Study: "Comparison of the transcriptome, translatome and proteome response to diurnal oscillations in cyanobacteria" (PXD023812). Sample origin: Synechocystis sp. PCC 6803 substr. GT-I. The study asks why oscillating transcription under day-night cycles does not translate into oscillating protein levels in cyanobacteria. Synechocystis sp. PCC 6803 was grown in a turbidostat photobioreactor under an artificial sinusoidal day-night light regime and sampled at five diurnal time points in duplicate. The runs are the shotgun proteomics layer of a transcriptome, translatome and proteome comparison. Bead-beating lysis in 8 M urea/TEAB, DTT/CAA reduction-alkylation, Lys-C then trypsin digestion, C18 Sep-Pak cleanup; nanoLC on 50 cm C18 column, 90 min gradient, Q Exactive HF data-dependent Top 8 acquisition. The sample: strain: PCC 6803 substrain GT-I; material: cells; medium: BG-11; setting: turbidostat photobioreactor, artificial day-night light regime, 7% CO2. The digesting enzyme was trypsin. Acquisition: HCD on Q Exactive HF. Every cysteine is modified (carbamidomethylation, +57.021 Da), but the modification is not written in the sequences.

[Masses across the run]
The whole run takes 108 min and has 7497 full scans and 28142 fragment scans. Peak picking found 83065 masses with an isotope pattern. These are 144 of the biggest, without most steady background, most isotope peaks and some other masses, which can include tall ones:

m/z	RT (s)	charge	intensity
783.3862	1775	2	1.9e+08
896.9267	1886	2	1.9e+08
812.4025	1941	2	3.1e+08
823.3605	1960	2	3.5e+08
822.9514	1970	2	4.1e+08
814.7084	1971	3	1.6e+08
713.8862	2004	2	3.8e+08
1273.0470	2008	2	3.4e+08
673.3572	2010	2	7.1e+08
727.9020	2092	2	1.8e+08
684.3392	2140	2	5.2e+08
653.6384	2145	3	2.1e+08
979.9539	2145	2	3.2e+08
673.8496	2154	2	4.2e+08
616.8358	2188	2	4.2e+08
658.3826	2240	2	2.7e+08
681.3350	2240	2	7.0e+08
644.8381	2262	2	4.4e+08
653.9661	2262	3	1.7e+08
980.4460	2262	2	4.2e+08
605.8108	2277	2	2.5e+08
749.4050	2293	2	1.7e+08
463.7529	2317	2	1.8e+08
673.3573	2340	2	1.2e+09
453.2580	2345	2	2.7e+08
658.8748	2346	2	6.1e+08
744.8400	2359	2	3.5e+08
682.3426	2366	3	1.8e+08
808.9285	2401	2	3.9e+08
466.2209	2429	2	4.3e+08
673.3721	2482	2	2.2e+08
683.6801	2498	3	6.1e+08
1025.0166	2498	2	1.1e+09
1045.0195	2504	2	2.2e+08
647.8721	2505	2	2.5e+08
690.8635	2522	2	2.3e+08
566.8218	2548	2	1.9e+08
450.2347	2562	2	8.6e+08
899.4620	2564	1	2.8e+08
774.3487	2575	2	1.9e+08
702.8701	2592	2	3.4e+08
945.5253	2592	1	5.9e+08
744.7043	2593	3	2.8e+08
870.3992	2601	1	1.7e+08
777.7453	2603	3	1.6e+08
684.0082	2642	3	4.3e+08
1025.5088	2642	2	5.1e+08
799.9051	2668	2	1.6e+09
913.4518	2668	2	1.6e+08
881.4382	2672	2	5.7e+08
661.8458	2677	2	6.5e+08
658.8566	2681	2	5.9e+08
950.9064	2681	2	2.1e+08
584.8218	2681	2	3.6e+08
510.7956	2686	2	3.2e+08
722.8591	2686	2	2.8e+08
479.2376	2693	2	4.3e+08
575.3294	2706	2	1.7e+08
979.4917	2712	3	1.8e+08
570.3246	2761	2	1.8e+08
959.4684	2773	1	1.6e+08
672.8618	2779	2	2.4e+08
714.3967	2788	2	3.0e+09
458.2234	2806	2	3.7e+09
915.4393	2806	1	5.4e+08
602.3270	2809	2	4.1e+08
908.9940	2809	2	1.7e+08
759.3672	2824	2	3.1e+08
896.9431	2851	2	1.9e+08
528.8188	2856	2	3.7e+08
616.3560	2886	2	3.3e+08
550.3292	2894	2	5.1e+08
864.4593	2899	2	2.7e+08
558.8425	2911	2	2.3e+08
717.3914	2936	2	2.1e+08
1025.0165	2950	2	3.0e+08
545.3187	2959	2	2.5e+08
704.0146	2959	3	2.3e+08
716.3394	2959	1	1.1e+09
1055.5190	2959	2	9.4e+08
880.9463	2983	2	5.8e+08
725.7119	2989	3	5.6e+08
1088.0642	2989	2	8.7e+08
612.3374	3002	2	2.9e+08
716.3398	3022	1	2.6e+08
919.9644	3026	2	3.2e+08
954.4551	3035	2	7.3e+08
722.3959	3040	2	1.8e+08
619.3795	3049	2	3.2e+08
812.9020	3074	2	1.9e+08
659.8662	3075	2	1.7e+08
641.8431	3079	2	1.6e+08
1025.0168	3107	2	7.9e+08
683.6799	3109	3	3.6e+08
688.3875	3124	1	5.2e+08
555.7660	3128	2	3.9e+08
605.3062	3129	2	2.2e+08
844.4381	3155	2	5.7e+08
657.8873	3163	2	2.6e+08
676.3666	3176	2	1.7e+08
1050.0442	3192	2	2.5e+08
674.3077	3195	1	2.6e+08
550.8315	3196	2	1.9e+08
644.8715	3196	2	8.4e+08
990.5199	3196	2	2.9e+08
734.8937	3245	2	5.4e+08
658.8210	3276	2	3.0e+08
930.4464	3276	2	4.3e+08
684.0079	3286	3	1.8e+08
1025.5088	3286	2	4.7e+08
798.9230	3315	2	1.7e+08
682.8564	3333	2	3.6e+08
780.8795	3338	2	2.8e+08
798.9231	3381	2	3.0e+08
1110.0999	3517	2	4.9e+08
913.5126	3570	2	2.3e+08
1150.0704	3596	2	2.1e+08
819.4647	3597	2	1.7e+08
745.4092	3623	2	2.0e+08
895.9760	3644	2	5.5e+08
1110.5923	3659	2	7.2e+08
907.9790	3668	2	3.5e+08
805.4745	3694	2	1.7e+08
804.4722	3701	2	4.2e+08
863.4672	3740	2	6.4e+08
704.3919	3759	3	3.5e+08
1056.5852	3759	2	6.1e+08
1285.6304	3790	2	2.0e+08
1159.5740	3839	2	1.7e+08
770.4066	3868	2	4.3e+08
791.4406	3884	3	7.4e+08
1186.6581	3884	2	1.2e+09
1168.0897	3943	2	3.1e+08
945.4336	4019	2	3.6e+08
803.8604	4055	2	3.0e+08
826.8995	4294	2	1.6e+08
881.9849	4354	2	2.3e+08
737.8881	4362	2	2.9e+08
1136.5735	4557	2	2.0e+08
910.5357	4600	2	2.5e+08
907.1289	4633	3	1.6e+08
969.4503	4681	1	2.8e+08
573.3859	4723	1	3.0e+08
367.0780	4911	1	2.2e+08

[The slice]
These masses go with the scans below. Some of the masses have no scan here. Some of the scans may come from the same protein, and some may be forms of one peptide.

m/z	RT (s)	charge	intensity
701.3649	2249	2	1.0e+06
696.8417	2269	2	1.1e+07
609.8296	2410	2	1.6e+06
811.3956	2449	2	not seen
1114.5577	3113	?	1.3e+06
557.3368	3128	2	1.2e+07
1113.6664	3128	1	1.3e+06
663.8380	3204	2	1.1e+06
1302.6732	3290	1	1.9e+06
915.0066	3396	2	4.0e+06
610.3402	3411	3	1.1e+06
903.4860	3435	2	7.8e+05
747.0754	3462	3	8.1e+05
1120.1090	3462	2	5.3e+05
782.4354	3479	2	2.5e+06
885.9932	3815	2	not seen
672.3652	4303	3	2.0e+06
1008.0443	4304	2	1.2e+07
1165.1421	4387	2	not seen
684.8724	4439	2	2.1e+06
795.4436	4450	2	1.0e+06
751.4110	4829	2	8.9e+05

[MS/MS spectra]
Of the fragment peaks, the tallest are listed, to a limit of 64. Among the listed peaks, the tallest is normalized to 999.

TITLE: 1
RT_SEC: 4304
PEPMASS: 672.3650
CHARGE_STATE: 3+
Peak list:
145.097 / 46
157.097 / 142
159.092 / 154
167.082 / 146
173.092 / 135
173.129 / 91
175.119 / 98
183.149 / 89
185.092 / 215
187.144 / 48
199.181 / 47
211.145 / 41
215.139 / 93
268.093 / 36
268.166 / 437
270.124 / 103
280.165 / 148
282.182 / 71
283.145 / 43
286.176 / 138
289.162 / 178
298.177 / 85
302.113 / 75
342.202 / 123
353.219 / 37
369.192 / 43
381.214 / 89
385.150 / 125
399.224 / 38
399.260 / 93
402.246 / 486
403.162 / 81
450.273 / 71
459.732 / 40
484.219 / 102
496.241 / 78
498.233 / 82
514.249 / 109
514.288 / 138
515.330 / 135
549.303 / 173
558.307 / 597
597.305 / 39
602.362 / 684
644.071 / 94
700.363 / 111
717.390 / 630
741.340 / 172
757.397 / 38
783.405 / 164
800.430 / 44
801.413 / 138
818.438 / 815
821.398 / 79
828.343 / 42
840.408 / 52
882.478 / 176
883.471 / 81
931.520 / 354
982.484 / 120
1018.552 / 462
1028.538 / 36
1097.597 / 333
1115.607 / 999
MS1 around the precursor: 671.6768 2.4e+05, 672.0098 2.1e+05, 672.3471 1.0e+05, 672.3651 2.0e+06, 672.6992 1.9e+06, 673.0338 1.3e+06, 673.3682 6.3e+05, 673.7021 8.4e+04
Assignment: ATLLDWTVPSLTDSILNR - high
Protein: Slr0670 protein (slr0670, P72937)
Fragment ions: 145.097 -> a2 | 157.097 -> int(PS-CO) | 159.092 -> imm(W) | 167.082 -> int(PS-H2O) | 173.092 -> b2 | 175.119 -> y1 | 185.092 -> int(PS) | 187.144 -> int(TL-CO) | 215.139 -> int(TL) | 268.166 -> b3-H2O | 280.165 -> int(TVP-H2O) | 286.176 -> b3 | 289.162 -> y2 | 298.177 -> int(TVP) | 302.113 -> int(DW) | 342.202 -> int(LLD) | 385.150 -> int(DWT-H2O) | 399.224 -> int(PSLT) | 399.260 -> b4 | 402.246 -> y3 | 403.162 -> int(DWT) | 514.249 -> int(PSLTD) | 514.288 -> b5 | 515.330 -> y4 | 549.303 -> y10-H2O^2+ | 558.307 -> y10^2+ | 602.362 -> y5 | 700.363 -> b6 | 717.390 -> y6 | 783.405 -> b7-H2O | 800.430 -> y7-H2O | 801.413 -> b7 | 818.438 -> y7 | 882.478 -> b8-H2O | 931.520 -> y8 | 1018.552 -> y9 | 1097.597 -> y10-H2O | 1115.607 -> y10
Probable co-eluting peptide: M[+15.9949]LGGFLWPLAAVGEYTSGK (3+, m/z 671.68): 741.340 -> y7 | 821.398 -> b7 | 840.408 -> y8 | 982.484 -> y10

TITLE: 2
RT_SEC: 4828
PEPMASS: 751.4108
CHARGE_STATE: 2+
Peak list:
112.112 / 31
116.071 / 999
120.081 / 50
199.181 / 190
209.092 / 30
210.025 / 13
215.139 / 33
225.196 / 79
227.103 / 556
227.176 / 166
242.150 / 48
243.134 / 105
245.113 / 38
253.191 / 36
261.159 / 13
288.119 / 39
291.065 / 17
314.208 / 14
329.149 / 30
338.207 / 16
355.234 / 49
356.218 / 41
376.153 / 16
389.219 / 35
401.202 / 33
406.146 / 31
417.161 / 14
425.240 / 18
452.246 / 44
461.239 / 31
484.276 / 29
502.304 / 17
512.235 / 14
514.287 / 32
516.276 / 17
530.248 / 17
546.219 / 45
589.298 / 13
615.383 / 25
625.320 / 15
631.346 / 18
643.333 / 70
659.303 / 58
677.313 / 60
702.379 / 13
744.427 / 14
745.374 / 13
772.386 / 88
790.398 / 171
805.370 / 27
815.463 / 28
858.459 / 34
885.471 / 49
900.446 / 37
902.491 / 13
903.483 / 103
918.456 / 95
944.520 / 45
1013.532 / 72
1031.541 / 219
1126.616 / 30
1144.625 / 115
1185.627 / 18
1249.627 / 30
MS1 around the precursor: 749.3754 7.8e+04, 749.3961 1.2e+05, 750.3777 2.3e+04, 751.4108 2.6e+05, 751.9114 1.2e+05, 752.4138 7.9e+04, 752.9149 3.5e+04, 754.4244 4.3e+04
Assignment: LLSEAEFLQLLEP - high
Protein: DNA ligase (ligA, P72588)
Fragment ions: 116.071 -> y1 | 120.081 -> imm(F) | 199.181 -> a2 | 215.139 -> int(LE-CO) | 227.103 -> y2-H2O | 227.176 -> b2 | 242.150 -> int(LQ) | 243.134 -> int(LE) | 245.113 -> y2 | 261.159 -> int(FL) | 288.119 -> int(SEA) | 314.208 -> b3 | 338.207 -> int(LLE-H2O) | 355.234 -> int(LQL) | 356.218 -> int(LLE) | 389.219 -> int(FLQ) | 401.202 -> int(LSEA) | 417.161 -> int(SEAE) | 425.240 -> b4-H2O | 461.239 -> int(AEFL) | 484.276 -> int(QLLE) | 502.304 -> int(FLQL) | 514.287 -> b5 | 625.320 -> b6-H2O | 643.333 -> b6 | 772.386 -> b7-H2O | 790.398 -> b7 | 885.471 -> b8-H2O | 903.483 -> b8 | 1013.532 -> b9-H2O | 1031.541 -> b9 | 1126.616 -> b10-H2O | 1144.625 -> b10

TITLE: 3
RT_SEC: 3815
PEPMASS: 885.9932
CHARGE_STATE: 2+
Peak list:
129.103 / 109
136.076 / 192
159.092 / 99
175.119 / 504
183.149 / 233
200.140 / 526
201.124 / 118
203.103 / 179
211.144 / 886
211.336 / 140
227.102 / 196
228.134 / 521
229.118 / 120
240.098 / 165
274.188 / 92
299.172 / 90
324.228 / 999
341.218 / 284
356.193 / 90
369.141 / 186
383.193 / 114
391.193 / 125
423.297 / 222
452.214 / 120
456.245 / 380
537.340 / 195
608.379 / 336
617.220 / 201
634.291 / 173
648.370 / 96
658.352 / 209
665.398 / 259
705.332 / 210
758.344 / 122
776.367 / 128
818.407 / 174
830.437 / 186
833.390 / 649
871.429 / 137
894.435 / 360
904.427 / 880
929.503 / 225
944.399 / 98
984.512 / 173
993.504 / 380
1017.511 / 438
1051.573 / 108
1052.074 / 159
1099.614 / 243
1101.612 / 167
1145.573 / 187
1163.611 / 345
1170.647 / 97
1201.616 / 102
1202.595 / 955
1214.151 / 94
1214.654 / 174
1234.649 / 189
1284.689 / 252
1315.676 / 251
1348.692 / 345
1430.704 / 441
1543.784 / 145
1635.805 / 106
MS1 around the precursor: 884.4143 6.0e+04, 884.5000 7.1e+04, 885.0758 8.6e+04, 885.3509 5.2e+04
Assignment: [+26.0157]-IALVNAGIVGM[+15.9949]TVSEVR - fairly high
Protein: Nitrogen regulatory protein P-II (glnB, Q55247)
Fragment ions: 175.119 -> y1 | 183.149 -> a2 | 211.144 -> b2 | 274.188 -> y2 | 324.228 -> b3 | 341.218 -> int(AGIV) | 356.193 -> int(NAGI) | 423.297 -> b4 | 537.340 -> b5 | 608.379 -> b6 | 648.370 -> b7-NH3 | 665.398 -> b7 | 830.437 -> y8-CH4SO | 894.435 -> y8 | 929.503 -> y9-CH4SO | 993.504 -> y9 | 1099.614 -> y11-CH4SO | 1163.611 -> y11 | 1170.647 -> y12-CH4SO | 1234.649 -> y12 | 1284.689 -> y13-CH4SO | 1348.692 -> y13

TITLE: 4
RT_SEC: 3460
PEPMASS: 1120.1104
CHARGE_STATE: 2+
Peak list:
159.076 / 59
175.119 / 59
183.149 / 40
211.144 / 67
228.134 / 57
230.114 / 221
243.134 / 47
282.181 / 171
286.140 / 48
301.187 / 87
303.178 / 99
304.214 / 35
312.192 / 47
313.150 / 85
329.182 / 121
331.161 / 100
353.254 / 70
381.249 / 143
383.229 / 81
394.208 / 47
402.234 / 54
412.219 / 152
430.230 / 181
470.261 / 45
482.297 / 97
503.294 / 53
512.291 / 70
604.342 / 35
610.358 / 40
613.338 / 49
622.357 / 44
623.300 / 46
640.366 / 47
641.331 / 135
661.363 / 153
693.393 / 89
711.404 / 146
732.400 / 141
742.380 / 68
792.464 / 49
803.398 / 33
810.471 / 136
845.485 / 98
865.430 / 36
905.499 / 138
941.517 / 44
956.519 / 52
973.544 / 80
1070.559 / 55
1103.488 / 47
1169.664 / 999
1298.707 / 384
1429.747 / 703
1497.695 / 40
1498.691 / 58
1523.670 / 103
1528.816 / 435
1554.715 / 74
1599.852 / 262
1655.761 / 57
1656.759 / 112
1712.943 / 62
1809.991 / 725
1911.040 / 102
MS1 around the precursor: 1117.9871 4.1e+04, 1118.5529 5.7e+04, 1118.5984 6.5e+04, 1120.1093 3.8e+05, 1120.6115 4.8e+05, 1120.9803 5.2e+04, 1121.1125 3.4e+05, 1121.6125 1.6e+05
Assignment: TGAVTPLAVMEPVQLAGTTVQR - high
Protein: DNA ligase (ligA, P72588)
Fragment ions: 159.076 -> b2 | 175.119 -> y1 | 183.149 -> int(PL-CO) | 211.144 -> int(PL) | 228.134 -> int(VQ) | 230.114 -> b3 | 282.181 -> int(PLA) | 301.187 -> a4 | 303.178 -> y2 | 312.192 -> int(TPL) | 329.182 -> b4 | 331.161 -> int(AGTT) | 381.249 -> int(PLAV) | 383.229 -> int(TPLA) | 402.234 -> a5 | 412.219 -> b5-H2O | 430.230 -> b5 | 503.294 -> y4 | 512.291 -> int(PLAVM) | 604.342 -> y5 | 622.357 -> b7-H2O | 640.366 -> b7 | 641.331 -> int(PLAVME) | 661.363 -> y6 | 693.393 -> b8-H2O | 711.404 -> b8 | 732.400 -> y7 | 792.464 -> b9-H2O | 810.471 -> b9 | 845.485 -> y8 | 905.499 -> y17^2+ | 941.517 -> b10 | 956.519 -> y9-NH3 | 973.544 -> y9 | 1070.559 -> b11 | 1169.664 -> y11 | 1298.707 -> y12 | 1429.747 -> y13 | 1528.816 -> y14 | 1599.852 -> y15 | 1712.943 -> y16 | 1809.991 -> y17 | 1911.040 -> y18

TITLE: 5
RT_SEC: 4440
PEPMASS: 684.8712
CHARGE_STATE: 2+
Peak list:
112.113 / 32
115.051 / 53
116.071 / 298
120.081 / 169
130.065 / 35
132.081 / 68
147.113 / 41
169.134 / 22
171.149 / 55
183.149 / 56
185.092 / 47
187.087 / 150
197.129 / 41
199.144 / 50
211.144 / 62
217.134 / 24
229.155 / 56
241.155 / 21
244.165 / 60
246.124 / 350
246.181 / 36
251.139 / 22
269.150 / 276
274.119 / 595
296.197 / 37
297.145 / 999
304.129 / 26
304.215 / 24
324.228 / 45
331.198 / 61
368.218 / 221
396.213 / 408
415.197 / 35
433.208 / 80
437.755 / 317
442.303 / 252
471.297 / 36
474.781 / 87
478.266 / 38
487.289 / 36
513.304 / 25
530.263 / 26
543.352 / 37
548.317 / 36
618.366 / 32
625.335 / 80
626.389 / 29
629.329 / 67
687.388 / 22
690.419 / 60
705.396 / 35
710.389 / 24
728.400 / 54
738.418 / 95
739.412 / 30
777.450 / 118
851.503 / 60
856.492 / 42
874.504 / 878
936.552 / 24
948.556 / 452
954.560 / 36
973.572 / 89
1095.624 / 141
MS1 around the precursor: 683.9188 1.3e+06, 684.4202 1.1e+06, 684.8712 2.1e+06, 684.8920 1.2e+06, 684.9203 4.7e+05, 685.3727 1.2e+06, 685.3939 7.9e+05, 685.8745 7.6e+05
Assignment: SWFPLLFFSPK - high
Protein: Slr0670 protein (slr0670, P72937)
Fragment ions: 120.081 -> imm(F) | 147.113 -> y1 | 244.165 -> y2 | 246.124 -> a2 | 274.119 -> b2 | 324.228 -> int(PLL) | 331.198 -> y3 | 471.297 -> int(FPLL) | 474.781 -> y8^2+ | 478.266 -> y4 | 548.317 -> y9^2+ | 618.366 -> int(PLLFF) | 625.335 -> y5 | 705.396 -> int(PLLFFS) | 738.418 -> y6 | 851.503 -> y7 | 948.556 -> y8 | 1095.624 -> y9

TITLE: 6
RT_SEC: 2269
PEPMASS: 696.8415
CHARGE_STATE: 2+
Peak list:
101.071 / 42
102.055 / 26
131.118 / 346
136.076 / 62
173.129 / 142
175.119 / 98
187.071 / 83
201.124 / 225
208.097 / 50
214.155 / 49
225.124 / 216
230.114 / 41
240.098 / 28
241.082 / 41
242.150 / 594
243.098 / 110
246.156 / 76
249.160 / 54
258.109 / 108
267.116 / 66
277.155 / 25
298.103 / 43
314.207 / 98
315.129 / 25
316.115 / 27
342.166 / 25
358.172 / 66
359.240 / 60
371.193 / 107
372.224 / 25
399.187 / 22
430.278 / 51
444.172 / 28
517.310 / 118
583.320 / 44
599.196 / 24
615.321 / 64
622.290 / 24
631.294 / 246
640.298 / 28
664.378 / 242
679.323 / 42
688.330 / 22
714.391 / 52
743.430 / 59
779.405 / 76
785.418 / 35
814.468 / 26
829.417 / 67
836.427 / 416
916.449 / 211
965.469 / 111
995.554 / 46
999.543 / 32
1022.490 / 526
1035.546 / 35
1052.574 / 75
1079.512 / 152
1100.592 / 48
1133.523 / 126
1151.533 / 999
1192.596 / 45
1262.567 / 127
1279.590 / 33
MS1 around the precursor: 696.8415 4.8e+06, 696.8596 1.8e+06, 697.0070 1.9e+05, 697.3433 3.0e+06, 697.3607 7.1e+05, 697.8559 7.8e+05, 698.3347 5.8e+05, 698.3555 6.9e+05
Assignment: IQEGEGDFSALAR - high
Protein: peptidylprolyl isomerase (slr0208, Q55780)
Fragment ions: 101.071 -> imm(Q) | 102.055 -> imm(E) | 175.119 -> y1 | 187.071 -> int(EG) | 214.155 -> a2 | 225.124 -> b2-NH3 | 230.114 -> int(QE-CO) | 240.098 -> int(QE-H2O) | 242.150 -> b2 | 246.156 -> y2 | 258.109 -> int(QE) | 298.103 -> int(EGE-H2O) | 315.129 -> int(QEG) | 316.115 -> int(EGE) | 359.240 -> y3 | 371.193 -> b3 | 430.278 -> y4 | 444.172 -> int(QEGE) | 517.310 -> y5 | 631.294 -> y12-H2O^2+ | 640.298 -> y12^2+ | 664.378 -> y6 | 688.330 -> prec-NH3^2+ | 779.405 -> y7 | 836.427 -> y8 | 965.469 -> y9 | 1022.490 -> y10 | 1133.523 -> y11-H2O | 1151.533 -> y11 | 1262.567 -> y12-NH3 | 1279.590 -> y12

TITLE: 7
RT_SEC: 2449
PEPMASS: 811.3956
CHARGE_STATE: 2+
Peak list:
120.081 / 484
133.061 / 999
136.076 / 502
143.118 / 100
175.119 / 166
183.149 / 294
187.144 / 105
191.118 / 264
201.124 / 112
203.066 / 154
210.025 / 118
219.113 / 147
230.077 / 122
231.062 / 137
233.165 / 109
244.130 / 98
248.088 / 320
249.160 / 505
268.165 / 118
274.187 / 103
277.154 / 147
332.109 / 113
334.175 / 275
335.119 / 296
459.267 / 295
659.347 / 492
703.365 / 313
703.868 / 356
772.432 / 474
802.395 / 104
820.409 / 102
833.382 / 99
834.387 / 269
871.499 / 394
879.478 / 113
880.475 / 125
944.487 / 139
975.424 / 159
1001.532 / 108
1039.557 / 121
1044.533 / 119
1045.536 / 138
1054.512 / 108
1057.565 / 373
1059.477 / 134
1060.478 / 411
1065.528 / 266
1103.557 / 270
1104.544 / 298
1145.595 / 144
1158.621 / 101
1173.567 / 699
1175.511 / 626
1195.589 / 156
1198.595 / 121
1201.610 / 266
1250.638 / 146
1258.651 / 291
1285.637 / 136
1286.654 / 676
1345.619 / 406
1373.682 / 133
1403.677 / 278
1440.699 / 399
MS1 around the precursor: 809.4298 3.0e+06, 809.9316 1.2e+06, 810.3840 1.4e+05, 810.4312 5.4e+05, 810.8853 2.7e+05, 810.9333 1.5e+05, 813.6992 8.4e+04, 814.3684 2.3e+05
Assignment: FASDGSGEVLAEAVNR - high
Protein: Phytochrome-like protein cph2 (cph2, Q55434)
Fragment ions: 120.081 -> imm(F) | 175.119 -> y1 | 191.118 -> a2 | 219.113 -> b2 | 459.267 -> y4 | 659.347 -> y6 | 772.432 -> y7 | 802.395 -> prec-H2O^2+ | 871.499 -> y8 | 1039.557 -> y10-H2O | 1057.565 -> y10 | 1201.610 -> y12 | 1403.677 -> y14

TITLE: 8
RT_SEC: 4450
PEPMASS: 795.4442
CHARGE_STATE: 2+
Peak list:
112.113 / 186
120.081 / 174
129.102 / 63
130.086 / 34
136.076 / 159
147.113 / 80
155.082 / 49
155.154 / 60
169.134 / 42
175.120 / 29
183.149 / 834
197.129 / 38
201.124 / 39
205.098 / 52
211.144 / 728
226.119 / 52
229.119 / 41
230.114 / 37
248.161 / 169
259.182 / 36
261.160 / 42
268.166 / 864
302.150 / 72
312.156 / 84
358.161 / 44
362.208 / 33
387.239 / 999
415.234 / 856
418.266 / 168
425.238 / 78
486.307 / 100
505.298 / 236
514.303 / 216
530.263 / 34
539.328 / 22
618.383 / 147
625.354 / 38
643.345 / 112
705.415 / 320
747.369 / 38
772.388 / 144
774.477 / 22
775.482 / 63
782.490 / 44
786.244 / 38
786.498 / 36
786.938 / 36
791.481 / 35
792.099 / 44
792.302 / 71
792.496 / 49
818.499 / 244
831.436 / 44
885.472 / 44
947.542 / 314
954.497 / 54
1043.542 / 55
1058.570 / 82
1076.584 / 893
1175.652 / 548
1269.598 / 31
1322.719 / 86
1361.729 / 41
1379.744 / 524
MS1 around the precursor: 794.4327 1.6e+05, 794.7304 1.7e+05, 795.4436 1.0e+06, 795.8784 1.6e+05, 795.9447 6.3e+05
Assignment: [+26.0157]-LAGFVEELSLSGITK - fairly high
Protein: Slr0670 protein (slr0670, P72937)
Fragment ions: 112.113 -> a1 | 120.081 -> imm(F) | 129.102 -> y1-H2O | 130.086 -> y1-NH3 | 147.113 -> y1 | 183.149 -> a2 | 201.124 -> int(LS) | 205.098 -> int(GF) | 211.144 -> b2 | 229.119 -> int(VE) | 248.161 -> y2 | 268.166 -> b3 | 358.161 -> int(VEE) | 387.239 -> a4 | 415.234 -> b4 | 418.266 -> y4 | 486.307 -> a5 | 505.298 -> y5 | 514.303 -> b5 | 618.383 -> y6 | 643.345 -> b6 | 705.415 -> y7 | 772.388 -> b7 | 786.938 -> prec-NH3^2+ | 818.499 -> y8 | 885.472 -> b8 | 947.542 -> y9 | 954.497 -> b9-H2O | 1058.570 -> y10-H2O | 1076.584 -> y10 | 1175.652 -> y11 | 1322.719 -> y12 | 1361.729 -> y13-H2O | 1379.744 -> y13

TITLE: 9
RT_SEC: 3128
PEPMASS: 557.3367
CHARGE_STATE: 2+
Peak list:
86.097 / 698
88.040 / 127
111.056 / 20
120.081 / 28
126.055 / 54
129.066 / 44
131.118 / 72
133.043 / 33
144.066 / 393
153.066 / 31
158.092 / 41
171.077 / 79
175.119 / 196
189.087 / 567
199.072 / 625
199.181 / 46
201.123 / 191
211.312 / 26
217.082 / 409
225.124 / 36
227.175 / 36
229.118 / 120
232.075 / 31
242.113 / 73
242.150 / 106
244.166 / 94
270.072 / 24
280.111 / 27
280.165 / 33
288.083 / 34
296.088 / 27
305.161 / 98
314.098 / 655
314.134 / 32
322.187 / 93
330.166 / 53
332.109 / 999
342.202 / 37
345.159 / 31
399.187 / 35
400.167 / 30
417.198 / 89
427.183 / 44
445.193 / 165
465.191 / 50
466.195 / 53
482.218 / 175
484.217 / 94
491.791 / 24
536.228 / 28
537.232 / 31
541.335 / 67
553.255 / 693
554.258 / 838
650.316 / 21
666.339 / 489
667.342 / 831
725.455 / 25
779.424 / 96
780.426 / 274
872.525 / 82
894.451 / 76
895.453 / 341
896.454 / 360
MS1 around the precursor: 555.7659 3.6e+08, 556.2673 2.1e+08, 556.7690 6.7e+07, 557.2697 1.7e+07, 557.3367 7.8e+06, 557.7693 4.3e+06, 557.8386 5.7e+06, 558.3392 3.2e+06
Assignment: IQFALPSIPK - fairly high
Protein: peptidylprolyl isomerase (slr0208, Q55780)
Fragment ions: 86.097 -> imm(L/I) | 120.081 -> imm(F) | 225.124 -> b2-NH3 | 242.150 -> b2 | 244.166 -> y2 | 491.791 -> y9-H2O^2+ | 541.335 -> y5 | 725.455 -> y7 | 872.525 -> y8
Probable co-eluting peptide: DTDLLACFR (2+, m/z 555.77): 175.119 -> y1 | 217.082 -> b2 | 322.187 -> y2 | 332.109 -> b3 | 445.193 -> b4 | 482.218 -> y3 | 553.255 -> y4 | 666.339 -> y5 | 779.424 -> y6 | 894.451 -> y7

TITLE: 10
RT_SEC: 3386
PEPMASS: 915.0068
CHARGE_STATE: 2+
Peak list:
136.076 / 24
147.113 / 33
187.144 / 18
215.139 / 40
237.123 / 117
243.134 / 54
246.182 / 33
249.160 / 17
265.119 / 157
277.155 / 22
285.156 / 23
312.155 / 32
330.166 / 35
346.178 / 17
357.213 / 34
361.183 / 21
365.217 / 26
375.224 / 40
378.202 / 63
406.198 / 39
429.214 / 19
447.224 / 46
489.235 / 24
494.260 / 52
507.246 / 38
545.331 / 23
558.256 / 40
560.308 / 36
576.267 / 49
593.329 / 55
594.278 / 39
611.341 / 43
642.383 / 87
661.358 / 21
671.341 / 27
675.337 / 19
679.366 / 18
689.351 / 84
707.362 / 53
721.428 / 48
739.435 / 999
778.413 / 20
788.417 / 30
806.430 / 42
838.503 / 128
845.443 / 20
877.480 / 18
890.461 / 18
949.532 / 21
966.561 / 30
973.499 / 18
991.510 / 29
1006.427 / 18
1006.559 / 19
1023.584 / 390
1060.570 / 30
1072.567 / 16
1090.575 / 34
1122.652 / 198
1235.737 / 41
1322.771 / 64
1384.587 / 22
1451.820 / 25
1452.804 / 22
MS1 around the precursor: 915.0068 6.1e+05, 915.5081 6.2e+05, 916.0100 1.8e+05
Assignment: TYLESLVGQVPPGIEVK - high
Protein: Slr0670 protein (slr0670, P72937)
Fragment ions: 136.076 -> imm(Y) | 147.113 -> y1 | 215.139 -> int(LE-CO) | 237.123 -> a2 | 243.134 -> int(LE) | 246.182 -> y2 | 249.160 -> int(YL-CO) | 265.119 -> b2 | 277.155 -> int(YL) | 285.156 -> int(VGQ) | 312.155 -> int(LES-H2O) | 330.166 -> int(LES) | 357.213 -> y3-H2O | 365.217 -> int(PPGI) | 375.224 -> y3 | 378.202 -> b3 | 406.198 -> int(YLE) | 489.235 -> b4-H2O | 494.260 -> int(PPGIE) | 507.246 -> b4 | 545.331 -> y5 | 576.267 -> b5-H2O | 593.329 -> int(PPGIEV) | 594.278 -> b5 | 642.383 -> y6 | 679.366 -> a6 | 689.351 -> b6-H2O | 707.362 -> b6 | 721.428 -> y7-H2O | 739.435 -> y7 | 788.417 -> b7-H2O | 806.430 -> b7 | 838.503 -> y8 | 845.443 -> b8-H2O | 949.532 -> y9-NH3 | 966.561 -> y9 | 973.499 -> b9-H2O | 991.510 -> b9 | 1006.559 -> y10-NH3 | 1023.584 -> y10 | 1072.567 -> b10-H2O | 1090.575 -> b10 | 1122.652 -> y11 | 1235.737 -> y12 | 1322.771 -> y13 | 1451.820 -> y14

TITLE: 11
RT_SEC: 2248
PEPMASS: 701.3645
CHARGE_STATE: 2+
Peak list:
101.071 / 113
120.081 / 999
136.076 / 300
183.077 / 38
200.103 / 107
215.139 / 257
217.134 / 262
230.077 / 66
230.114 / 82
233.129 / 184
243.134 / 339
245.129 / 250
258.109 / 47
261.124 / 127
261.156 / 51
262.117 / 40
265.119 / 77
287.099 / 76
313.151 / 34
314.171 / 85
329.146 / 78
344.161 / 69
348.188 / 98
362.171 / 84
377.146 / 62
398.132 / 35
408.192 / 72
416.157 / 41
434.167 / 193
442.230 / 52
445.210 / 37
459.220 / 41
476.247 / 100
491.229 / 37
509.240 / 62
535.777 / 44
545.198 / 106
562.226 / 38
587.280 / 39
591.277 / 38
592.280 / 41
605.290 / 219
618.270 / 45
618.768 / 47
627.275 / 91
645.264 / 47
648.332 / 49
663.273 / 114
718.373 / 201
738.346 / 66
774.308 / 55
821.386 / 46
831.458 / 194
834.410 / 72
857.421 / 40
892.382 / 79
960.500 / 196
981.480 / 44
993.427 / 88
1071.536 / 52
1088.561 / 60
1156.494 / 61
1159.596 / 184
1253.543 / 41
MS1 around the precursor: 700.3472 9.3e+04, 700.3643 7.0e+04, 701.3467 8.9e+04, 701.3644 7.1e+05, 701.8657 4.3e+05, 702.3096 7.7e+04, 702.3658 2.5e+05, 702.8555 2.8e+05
Assignment: LEAQELIEQSGGK - high
Protein: DNA ligase (ligA, P72588)
Fragment ions: 101.071 -> imm(Q) | 215.139 -> a2 | 243.134 -> b2 | 261.156 -> y3 | 314.171 -> b3 | 329.146 -> int(EAQ) | 348.188 -> y4 | 442.230 -> b4 | 459.220 -> y5-NH3 | 476.247 -> y5 | 535.777 -> y10-H2O^2+ | 587.280 -> y6-H2O | 605.290 -> y6 | 718.373 -> y7 | 831.458 -> y8 | 960.500 -> y9 | 1071.536 -> y10-NH3 | 1088.561 -> y10 | 1159.596 -> y11

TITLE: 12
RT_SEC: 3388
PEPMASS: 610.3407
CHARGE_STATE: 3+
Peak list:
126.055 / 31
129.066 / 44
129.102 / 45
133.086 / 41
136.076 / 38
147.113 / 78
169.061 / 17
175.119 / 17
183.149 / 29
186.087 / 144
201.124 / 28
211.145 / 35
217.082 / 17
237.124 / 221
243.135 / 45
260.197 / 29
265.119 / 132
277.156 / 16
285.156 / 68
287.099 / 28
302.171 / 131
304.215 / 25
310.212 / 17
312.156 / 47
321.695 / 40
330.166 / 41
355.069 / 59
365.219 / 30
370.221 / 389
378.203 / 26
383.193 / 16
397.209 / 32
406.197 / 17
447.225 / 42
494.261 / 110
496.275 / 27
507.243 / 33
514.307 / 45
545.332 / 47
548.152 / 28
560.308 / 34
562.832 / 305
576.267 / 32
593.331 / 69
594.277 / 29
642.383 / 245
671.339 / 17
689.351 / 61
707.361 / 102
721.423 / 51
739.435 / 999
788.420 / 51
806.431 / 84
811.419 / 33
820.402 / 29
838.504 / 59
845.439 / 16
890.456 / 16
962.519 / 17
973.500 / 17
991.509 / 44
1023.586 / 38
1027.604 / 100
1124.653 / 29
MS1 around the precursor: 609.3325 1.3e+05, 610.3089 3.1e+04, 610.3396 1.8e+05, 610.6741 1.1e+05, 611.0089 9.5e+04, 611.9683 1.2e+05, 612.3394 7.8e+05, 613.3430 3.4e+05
The same neutral mass as scan 10, at another charge and at about the same time. The peaks in common include scan 10's b7, b9, y1, y5, y6, y7, y8 and y10.
Assignment: TYLESLVGQVPPGIEVK - high
Protein: Slr0670 protein (slr0670, P72937)
Fragment ions: 129.102 -> y1-H2O | 136.076 -> imm(Y) | 147.113 -> y1 | 186.087 -> int(GQ) | 201.124 -> int(SL) | 217.082 -> int(ES) | 237.124 -> a2 | 243.135 -> int(LE) | 265.119 -> b2 | 277.156 -> int(YL) | 285.156 -> int(VGQ) | 312.156 -> int(LES-H2O) | 321.695 -> y6^2+ | 330.166 -> int(LES) | 365.219 -> int(PPGI) | 370.221 -> y7^2+ | 378.203 -> b3 | 397.209 -> int(PGIE) | 406.197 -> int(YLE) | 494.261 -> int(PPGIE) | 496.275 -> int(PGIEV) | 507.243 -> b4 | 545.332 -> y5 | 576.267 -> b5-H2O | 593.331 -> int(PPGIEV) | 594.277 -> b5 | 642.383 -> y6 | 689.351 -> b6-H2O | 707.361 -> b6 | 721.423 -> y7-H2O | 739.435 -> y7 | 788.420 -> b7-H2O | 806.431 -> b7 | 838.504 -> y8 | 845.439 -> b8-H2O | 973.500 -> b9-H2O | 991.509 -> b9 | 1023.586 -> y10

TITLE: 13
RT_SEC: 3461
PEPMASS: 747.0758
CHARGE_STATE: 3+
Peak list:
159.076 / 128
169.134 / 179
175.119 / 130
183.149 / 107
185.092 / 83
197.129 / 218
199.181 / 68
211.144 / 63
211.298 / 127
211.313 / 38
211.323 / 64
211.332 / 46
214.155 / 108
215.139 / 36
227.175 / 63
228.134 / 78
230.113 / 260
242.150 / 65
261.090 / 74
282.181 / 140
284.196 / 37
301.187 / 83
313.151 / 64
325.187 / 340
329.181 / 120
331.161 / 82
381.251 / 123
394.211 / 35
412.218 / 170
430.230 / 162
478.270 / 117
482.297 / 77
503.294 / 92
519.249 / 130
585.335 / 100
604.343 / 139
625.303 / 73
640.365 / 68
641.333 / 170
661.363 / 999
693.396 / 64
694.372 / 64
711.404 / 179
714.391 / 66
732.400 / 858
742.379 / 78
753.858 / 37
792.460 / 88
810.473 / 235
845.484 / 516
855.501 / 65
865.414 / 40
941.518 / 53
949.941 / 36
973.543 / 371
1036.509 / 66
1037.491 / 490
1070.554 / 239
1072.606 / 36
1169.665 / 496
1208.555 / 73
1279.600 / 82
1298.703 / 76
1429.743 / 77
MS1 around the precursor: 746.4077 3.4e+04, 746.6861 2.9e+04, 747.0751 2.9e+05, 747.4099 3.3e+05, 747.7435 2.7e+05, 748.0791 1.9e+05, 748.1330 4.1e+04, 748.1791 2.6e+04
Same neutral mass as scan 4, in a different charge state and at about the same time. Shared peaks include that scan's y5, y6, y7, y8, y9, y11, y12 and y13.
Assignment: TGAVTPLAVMEPVQLAGTTVQR - high
Protein: DNA ligase (ligA, P72588)
Fragment ions: 159.076 -> b2 | 169.134 -> int(PV-CO) | 175.119 -> y1 | 183.149 -> int(PL-CO) | 197.129 -> int(PV) | 211.144 -> int(PL) | 214.155 -> int(QL-CO) | 228.134 -> int(VQ) | 230.113 -> b3 | 242.150 -> int(QL) | 261.090 -> int(ME) | 282.181 -> int(PLA) | 284.196 -> int(LAV) | 301.187 -> a4 | 325.187 -> int(PVQ) | 329.181 -> b4 | 331.161 -> int(AGTT) | 381.251 -> int(PLAV) | 412.218 -> b5-H2O | 430.230 -> b5 | 478.270 -> y9-H2O^2+ | 503.294 -> y4 | 585.335 -> y11^2+ | 604.343 -> y5 | 640.365 -> b7 | 641.333 -> int(PLAVME) | 661.363 -> y6 | 693.396 -> b8-H2O | 711.404 -> b8 | 714.391 -> y7-H2O | 732.400 -> y7 | 792.460 -> b9-H2O | 810.473 -> b9 | 845.484 -> y8 | 941.518 -> b10 | 973.543 -> y9 | 1070.554 -> b11 | 1072.606 -> y10 | 1169.665 -> y11 | 1298.703 -> y12 | 1429.743 -> y13

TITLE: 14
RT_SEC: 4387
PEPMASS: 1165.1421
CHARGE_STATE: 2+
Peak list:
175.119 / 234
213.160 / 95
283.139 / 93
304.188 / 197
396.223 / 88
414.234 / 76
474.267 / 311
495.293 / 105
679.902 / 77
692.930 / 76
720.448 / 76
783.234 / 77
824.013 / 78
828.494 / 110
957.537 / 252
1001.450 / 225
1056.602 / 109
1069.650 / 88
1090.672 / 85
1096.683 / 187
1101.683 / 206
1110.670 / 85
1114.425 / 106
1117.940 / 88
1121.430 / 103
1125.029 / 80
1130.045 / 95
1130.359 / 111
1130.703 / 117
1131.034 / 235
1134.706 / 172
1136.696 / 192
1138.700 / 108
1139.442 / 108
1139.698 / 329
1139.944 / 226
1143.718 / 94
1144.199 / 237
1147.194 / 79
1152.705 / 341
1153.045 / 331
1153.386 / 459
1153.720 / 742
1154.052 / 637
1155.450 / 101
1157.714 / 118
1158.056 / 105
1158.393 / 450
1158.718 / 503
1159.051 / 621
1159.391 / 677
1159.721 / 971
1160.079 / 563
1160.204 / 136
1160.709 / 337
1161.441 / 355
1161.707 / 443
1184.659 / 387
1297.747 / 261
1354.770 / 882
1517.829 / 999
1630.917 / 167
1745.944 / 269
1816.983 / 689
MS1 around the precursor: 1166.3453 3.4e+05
Assignment: LVNSVADLYGLQVEQLLGLER - high
Protein: DNA ligase (ligA, P72588)
Fragment ions: 175.119 -> y1 | 213.160 -> b2 | 396.223 -> b4-H2O | 414.234 -> b4 | 474.267 -> y4 | 495.293 -> b5-H2O | 828.494 -> y7 | 957.537 -> y8 | 1056.602 -> y9 | 1184.659 -> y10 | 1297.747 -> y11 | 1354.770 -> y12 | 1517.829 -> y13 | 1630.917 -> y14 | 1745.944 -> y15 | 1816.983 -> y16

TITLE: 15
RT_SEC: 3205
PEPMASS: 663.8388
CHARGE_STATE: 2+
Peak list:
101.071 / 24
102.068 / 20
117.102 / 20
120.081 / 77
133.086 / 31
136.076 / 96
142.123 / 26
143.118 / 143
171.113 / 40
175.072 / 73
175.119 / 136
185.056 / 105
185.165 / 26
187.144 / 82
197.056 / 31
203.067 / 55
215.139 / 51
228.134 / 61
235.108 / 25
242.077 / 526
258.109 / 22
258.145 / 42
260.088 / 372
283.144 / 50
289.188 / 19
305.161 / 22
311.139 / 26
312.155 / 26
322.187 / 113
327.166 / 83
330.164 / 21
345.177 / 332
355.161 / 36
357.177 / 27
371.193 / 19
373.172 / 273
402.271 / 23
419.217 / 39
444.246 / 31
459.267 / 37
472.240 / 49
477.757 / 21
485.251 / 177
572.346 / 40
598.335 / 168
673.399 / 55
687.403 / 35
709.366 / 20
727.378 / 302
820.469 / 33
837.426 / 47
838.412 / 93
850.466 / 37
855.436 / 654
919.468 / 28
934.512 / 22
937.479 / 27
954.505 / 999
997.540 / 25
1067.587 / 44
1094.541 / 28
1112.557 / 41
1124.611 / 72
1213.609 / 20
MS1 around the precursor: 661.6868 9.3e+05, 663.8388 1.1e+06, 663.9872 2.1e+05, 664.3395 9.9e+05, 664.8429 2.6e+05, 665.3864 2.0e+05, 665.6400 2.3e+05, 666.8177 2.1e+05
Assignment: DSGIVQELYFR - high
Protein: peptidylprolyl isomerase (slr0208, Q55780)
Fragment ions: 101.071 -> imm(Q) | 120.081 -> imm(F) | 136.076 -> imm(Y) | 143.118 -> int(GI-CO) | 171.113 -> int(GI) | 175.072 -> a2 | 175.119 -> y1 | 185.056 -> b2-H2O | 203.067 -> b2 | 228.134 -> int(VQ) | 242.077 -> b3-H2O | 258.109 -> int(QE) | 258.145 -> int(SGI) | 260.088 -> b3 | 283.144 -> int(YF-CO) | 305.161 -> y2-NH3 | 311.139 -> int(YF) | 322.187 -> y2 | 345.177 -> a4 | 355.161 -> b4-H2O | 357.177 -> int(VQE) | 371.193 -> int(QEL) | 373.172 -> b4 | 419.217 -> y6-H2O^2+ | 444.246 -> a5 | 472.240 -> b5 | 477.757 -> y7^2+ | 485.251 -> y3 | 598.335 -> y4 | 709.366 -> y5-H2O | 727.378 -> y5 | 837.426 -> y6-H2O | 838.412 -> y6-NH3 | 855.436 -> y6 | 937.479 -> y7-NH3 | 954.505 -> y7 | 1067.587 -> y8 | 1124.611 -> y9

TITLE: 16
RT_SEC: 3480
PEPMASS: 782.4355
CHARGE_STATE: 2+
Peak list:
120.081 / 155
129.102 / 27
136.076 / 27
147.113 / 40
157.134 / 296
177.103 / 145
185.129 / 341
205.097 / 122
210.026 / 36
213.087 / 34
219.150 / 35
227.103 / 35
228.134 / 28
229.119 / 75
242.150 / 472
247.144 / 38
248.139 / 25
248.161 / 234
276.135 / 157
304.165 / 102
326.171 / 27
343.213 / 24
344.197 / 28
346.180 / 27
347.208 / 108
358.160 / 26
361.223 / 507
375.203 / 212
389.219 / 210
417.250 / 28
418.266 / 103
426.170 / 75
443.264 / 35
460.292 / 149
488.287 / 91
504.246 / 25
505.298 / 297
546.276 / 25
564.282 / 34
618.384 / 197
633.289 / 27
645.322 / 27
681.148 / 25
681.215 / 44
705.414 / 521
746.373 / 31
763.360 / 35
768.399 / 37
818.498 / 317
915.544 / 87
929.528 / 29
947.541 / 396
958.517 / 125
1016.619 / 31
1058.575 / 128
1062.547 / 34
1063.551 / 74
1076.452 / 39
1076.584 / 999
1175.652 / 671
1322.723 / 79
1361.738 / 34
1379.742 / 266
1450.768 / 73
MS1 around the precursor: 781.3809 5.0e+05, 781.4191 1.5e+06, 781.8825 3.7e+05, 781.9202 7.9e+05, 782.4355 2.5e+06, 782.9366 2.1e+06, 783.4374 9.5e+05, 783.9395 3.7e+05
Relative to scan 8, this peptide measures about 26.02 Da lighter. Shared peaks include scan 8's y6, y7, y8, y9, y10, y11, y12 and y13. Moved by the same mass: that scan's b2 to 185.129, b3 to 242.150, b4 to 389.219, b5 to 488.287, b7 to 746.373.
Assignment: LAGFVEELSLSGITK - high
Protein: Slr0670 protein (slr0670, P72937)
Fragment ions: 120.081 -> imm(F) | 129.102 -> y1-H2O | 147.113 -> y1 | 157.134 -> a2 | 177.103 -> int(GF-CO) | 185.129 -> b2 | 205.097 -> int(GF) | 219.150 -> int(FV-CO) | 229.119 -> int(VE) | 242.150 -> b3 | 247.144 -> int(FV) | 248.161 -> y2 | 276.135 -> int(AGF) | 304.165 -> int(GFV) | 358.160 -> int(VEE) | 361.223 -> a4 | 375.203 -> int(AGFV) | 389.219 -> b4 | 418.266 -> y4 | 460.292 -> a5 | 488.287 -> b5 | 505.298 -> y5 | 618.384 -> y6 | 705.414 -> y7 | 746.373 -> b7 | 818.498 -> y8 | 929.528 -> y9-H2O | 947.541 -> y9 | 1058.575 -> y10-H2O | 1076.584 -> y10 | 1175.652 -> y11 | 1322.723 -> y12 | 1361.738 -> y13-H2O | 1379.742 -> y13 | 1450.768 -> y14

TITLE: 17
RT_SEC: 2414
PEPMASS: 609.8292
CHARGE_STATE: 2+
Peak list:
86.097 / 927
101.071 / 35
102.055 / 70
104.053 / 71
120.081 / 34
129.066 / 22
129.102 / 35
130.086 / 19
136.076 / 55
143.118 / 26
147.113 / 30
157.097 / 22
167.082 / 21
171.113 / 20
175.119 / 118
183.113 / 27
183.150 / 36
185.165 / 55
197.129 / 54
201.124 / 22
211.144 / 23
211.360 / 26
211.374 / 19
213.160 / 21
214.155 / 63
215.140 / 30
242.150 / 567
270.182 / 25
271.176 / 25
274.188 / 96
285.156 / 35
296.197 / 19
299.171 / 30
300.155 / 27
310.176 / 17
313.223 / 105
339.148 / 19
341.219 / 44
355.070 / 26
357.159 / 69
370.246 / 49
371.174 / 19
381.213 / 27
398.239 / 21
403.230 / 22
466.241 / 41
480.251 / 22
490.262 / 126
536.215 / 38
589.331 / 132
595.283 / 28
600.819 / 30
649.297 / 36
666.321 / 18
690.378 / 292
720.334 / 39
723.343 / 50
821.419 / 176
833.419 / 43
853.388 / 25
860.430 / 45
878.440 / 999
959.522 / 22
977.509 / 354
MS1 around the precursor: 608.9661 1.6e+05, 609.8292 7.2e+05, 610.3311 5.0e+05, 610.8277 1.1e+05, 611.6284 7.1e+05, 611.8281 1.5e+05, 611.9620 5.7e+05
Assignment: AGIVGMTVSEVR - high
Protein: Nitrogen regulatory protein P-II (glnB, Q55247)
Fragment ions: 86.097 -> imm(L/I) | 101.071 -> a2 | 102.055 -> imm(E) | 104.053 -> imm(M) | 129.066 -> b2 | 129.102 -> int(VG-CO) | 143.118 -> int(GI-CO) | 157.097 -> int(VG) | 171.113 -> int(GI) | 175.119 -> y1 | 183.113 -> int(TV-H2O) | 185.165 -> int(IV-CO) | 201.124 -> int(TV) | 213.160 -> int(IV) | 214.155 -> a3 | 242.150 -> b3 | 270.182 -> int(GIV) | 274.188 -> y2 | 313.223 -> a4 | 341.219 -> b4 | 370.246 -> a5 | 398.239 -> b5 | 403.230 -> y3 | 480.251 -> y9-H2O^2+ | 490.262 -> y4 | 589.331 -> y5 | 600.819 -> prec-H2O^2+ | 690.378 -> y6 | 821.419 -> y7 | 860.430 -> y8-H2O | 878.440 -> y8 | 977.509 -> y9

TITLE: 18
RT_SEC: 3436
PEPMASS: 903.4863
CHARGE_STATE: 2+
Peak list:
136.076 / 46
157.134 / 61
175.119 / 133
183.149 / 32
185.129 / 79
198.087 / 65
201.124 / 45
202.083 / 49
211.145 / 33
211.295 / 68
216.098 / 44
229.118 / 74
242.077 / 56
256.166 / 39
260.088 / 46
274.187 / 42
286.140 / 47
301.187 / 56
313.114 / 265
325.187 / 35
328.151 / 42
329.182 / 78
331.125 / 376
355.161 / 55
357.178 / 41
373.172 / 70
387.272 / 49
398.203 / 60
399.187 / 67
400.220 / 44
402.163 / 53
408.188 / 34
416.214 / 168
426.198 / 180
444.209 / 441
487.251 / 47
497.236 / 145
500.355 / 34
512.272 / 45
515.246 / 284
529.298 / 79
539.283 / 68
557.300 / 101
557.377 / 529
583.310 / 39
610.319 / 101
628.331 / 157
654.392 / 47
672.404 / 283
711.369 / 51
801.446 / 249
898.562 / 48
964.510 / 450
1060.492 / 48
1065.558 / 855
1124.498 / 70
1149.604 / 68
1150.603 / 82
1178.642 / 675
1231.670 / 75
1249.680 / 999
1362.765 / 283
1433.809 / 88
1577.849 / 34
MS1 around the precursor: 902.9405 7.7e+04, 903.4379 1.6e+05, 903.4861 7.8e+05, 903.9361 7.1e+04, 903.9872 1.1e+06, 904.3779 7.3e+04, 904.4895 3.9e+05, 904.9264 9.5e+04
Assignment: IDGSAIALTYEN[+0.9840]GLLVR - high
Protein: DNA ligase (ligA, P72588)
Fragment ions: 136.076 -> imm(Y) | 157.134 -> int(AI-CO) | 175.119 -> y1 | 185.129 -> int(AI) | 198.087 -> int(GSA-H2O) | 201.124 -> a2 | 216.098 -> int(GSA) | 229.118 -> b2 | 242.077 -> int(DGS-H2O) | 256.166 -> int(AIA) | 260.088 -> int(DGS) | 274.187 -> y2 | 286.140 -> b3 | 329.182 -> int(GSAI) | 331.125 -> int(DGSA) | 355.161 -> b4-H2O | 373.172 -> b4 | 387.272 -> y3 | 416.214 -> a5 | 426.198 -> b5-H2O | 444.209 -> b5 | 500.355 -> y4 | 539.283 -> b6-H2O | 557.377 -> y5 | 610.319 -> b7-H2O | 628.331 -> b7 | 672.404 -> y6 | 801.446 -> y7 | 964.510 -> y8 | 1065.558 -> y9 | 1178.642 -> y10 | 1231.670 -> y11-H2O | 1249.680 -> y11 | 1362.765 -> y12 | 1433.809 -> y13 | 1577.849 -> y15

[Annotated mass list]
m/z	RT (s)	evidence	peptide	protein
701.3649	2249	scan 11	LEAQELIEQSGGK	ligA
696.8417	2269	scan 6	IQEGEGDFSALAR	peptidylprolyl isomerase (Q55780)
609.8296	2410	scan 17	AGIVGMTVSEVR	glnB
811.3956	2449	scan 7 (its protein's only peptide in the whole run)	FASDGSGEVLAEAVNR	cph2 (rests on one peptide)
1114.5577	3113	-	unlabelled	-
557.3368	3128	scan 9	IQFALPSIPK	peptidylprolyl isomerase (Q55780)
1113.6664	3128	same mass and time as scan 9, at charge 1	IQFALPSIPK	peptidylprolyl isomerase (Q55780)
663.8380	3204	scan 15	DSGIVQELYFR	peptidylprolyl isomerase (Q55780)
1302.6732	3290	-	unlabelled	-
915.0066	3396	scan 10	TYLESLVGQVPPGIEVK	Slr0670 protein (P72937)
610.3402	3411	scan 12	TYLESLVGQVPPGIEVK	Slr0670 protein (P72937)
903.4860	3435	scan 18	IDGSAIALTYEN[+0.9840]GLLVR	ligA
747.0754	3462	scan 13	TGAVTPLAVMEPVQLAGTTVQR	ligA
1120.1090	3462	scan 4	TGAVTPLAVMEPVQLAGTTVQR	ligA
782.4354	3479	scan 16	LAGFVEELSLSGITK	Slr0670 protein (P72937)
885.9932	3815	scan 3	[+26.0157]-IALVNAGIVGM[+15.9949]TVSEVR	glnB
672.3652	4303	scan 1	ATLLDWTVPSLTDSILNR	Slr0670 protein (P72937)
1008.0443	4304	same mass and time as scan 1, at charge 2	ATLLDWTVPSLTDSILNR	Slr0670 protein (P72937)
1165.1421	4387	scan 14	LVNSVADLYGLQVEQLLGLER	ligA
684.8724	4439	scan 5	SWFPLLFFSPK	Slr0670 protein (P72937)
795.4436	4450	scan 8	[+26.0157]-LAGFVEELSLSGITK	Slr0670 protein (P72937)
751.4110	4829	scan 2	LLSEAEFLQLLEP	ligA

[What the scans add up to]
- Scans 1, 5, 8, 10, 12 and 16: 4 peptides of Slr0670 protein (slr0670, P72937). These scans cover residues 18-32, 60-76 and 262-290 of its 291 residues.
- Scans 2, 4, 11, 13, 14 and 18: 5 peptides of DNA ligase (ligA, P72588). These scans cover residues 115-131, 333-354, 465-485, 613-625 and 657-669 of its 669 residues.
- Scans 3 and 17: 2 peptides of Nitrogen regulatory protein P-II (glnB, Q55247). These scans cover residues 18-34 of its 112 residues.
- Scans 6, 9 and 15: 3 peptides of peptidylprolyl isomerase (slr0208, Q55780). These scans cover residues 128-151 and 237-246 of its 259 residues.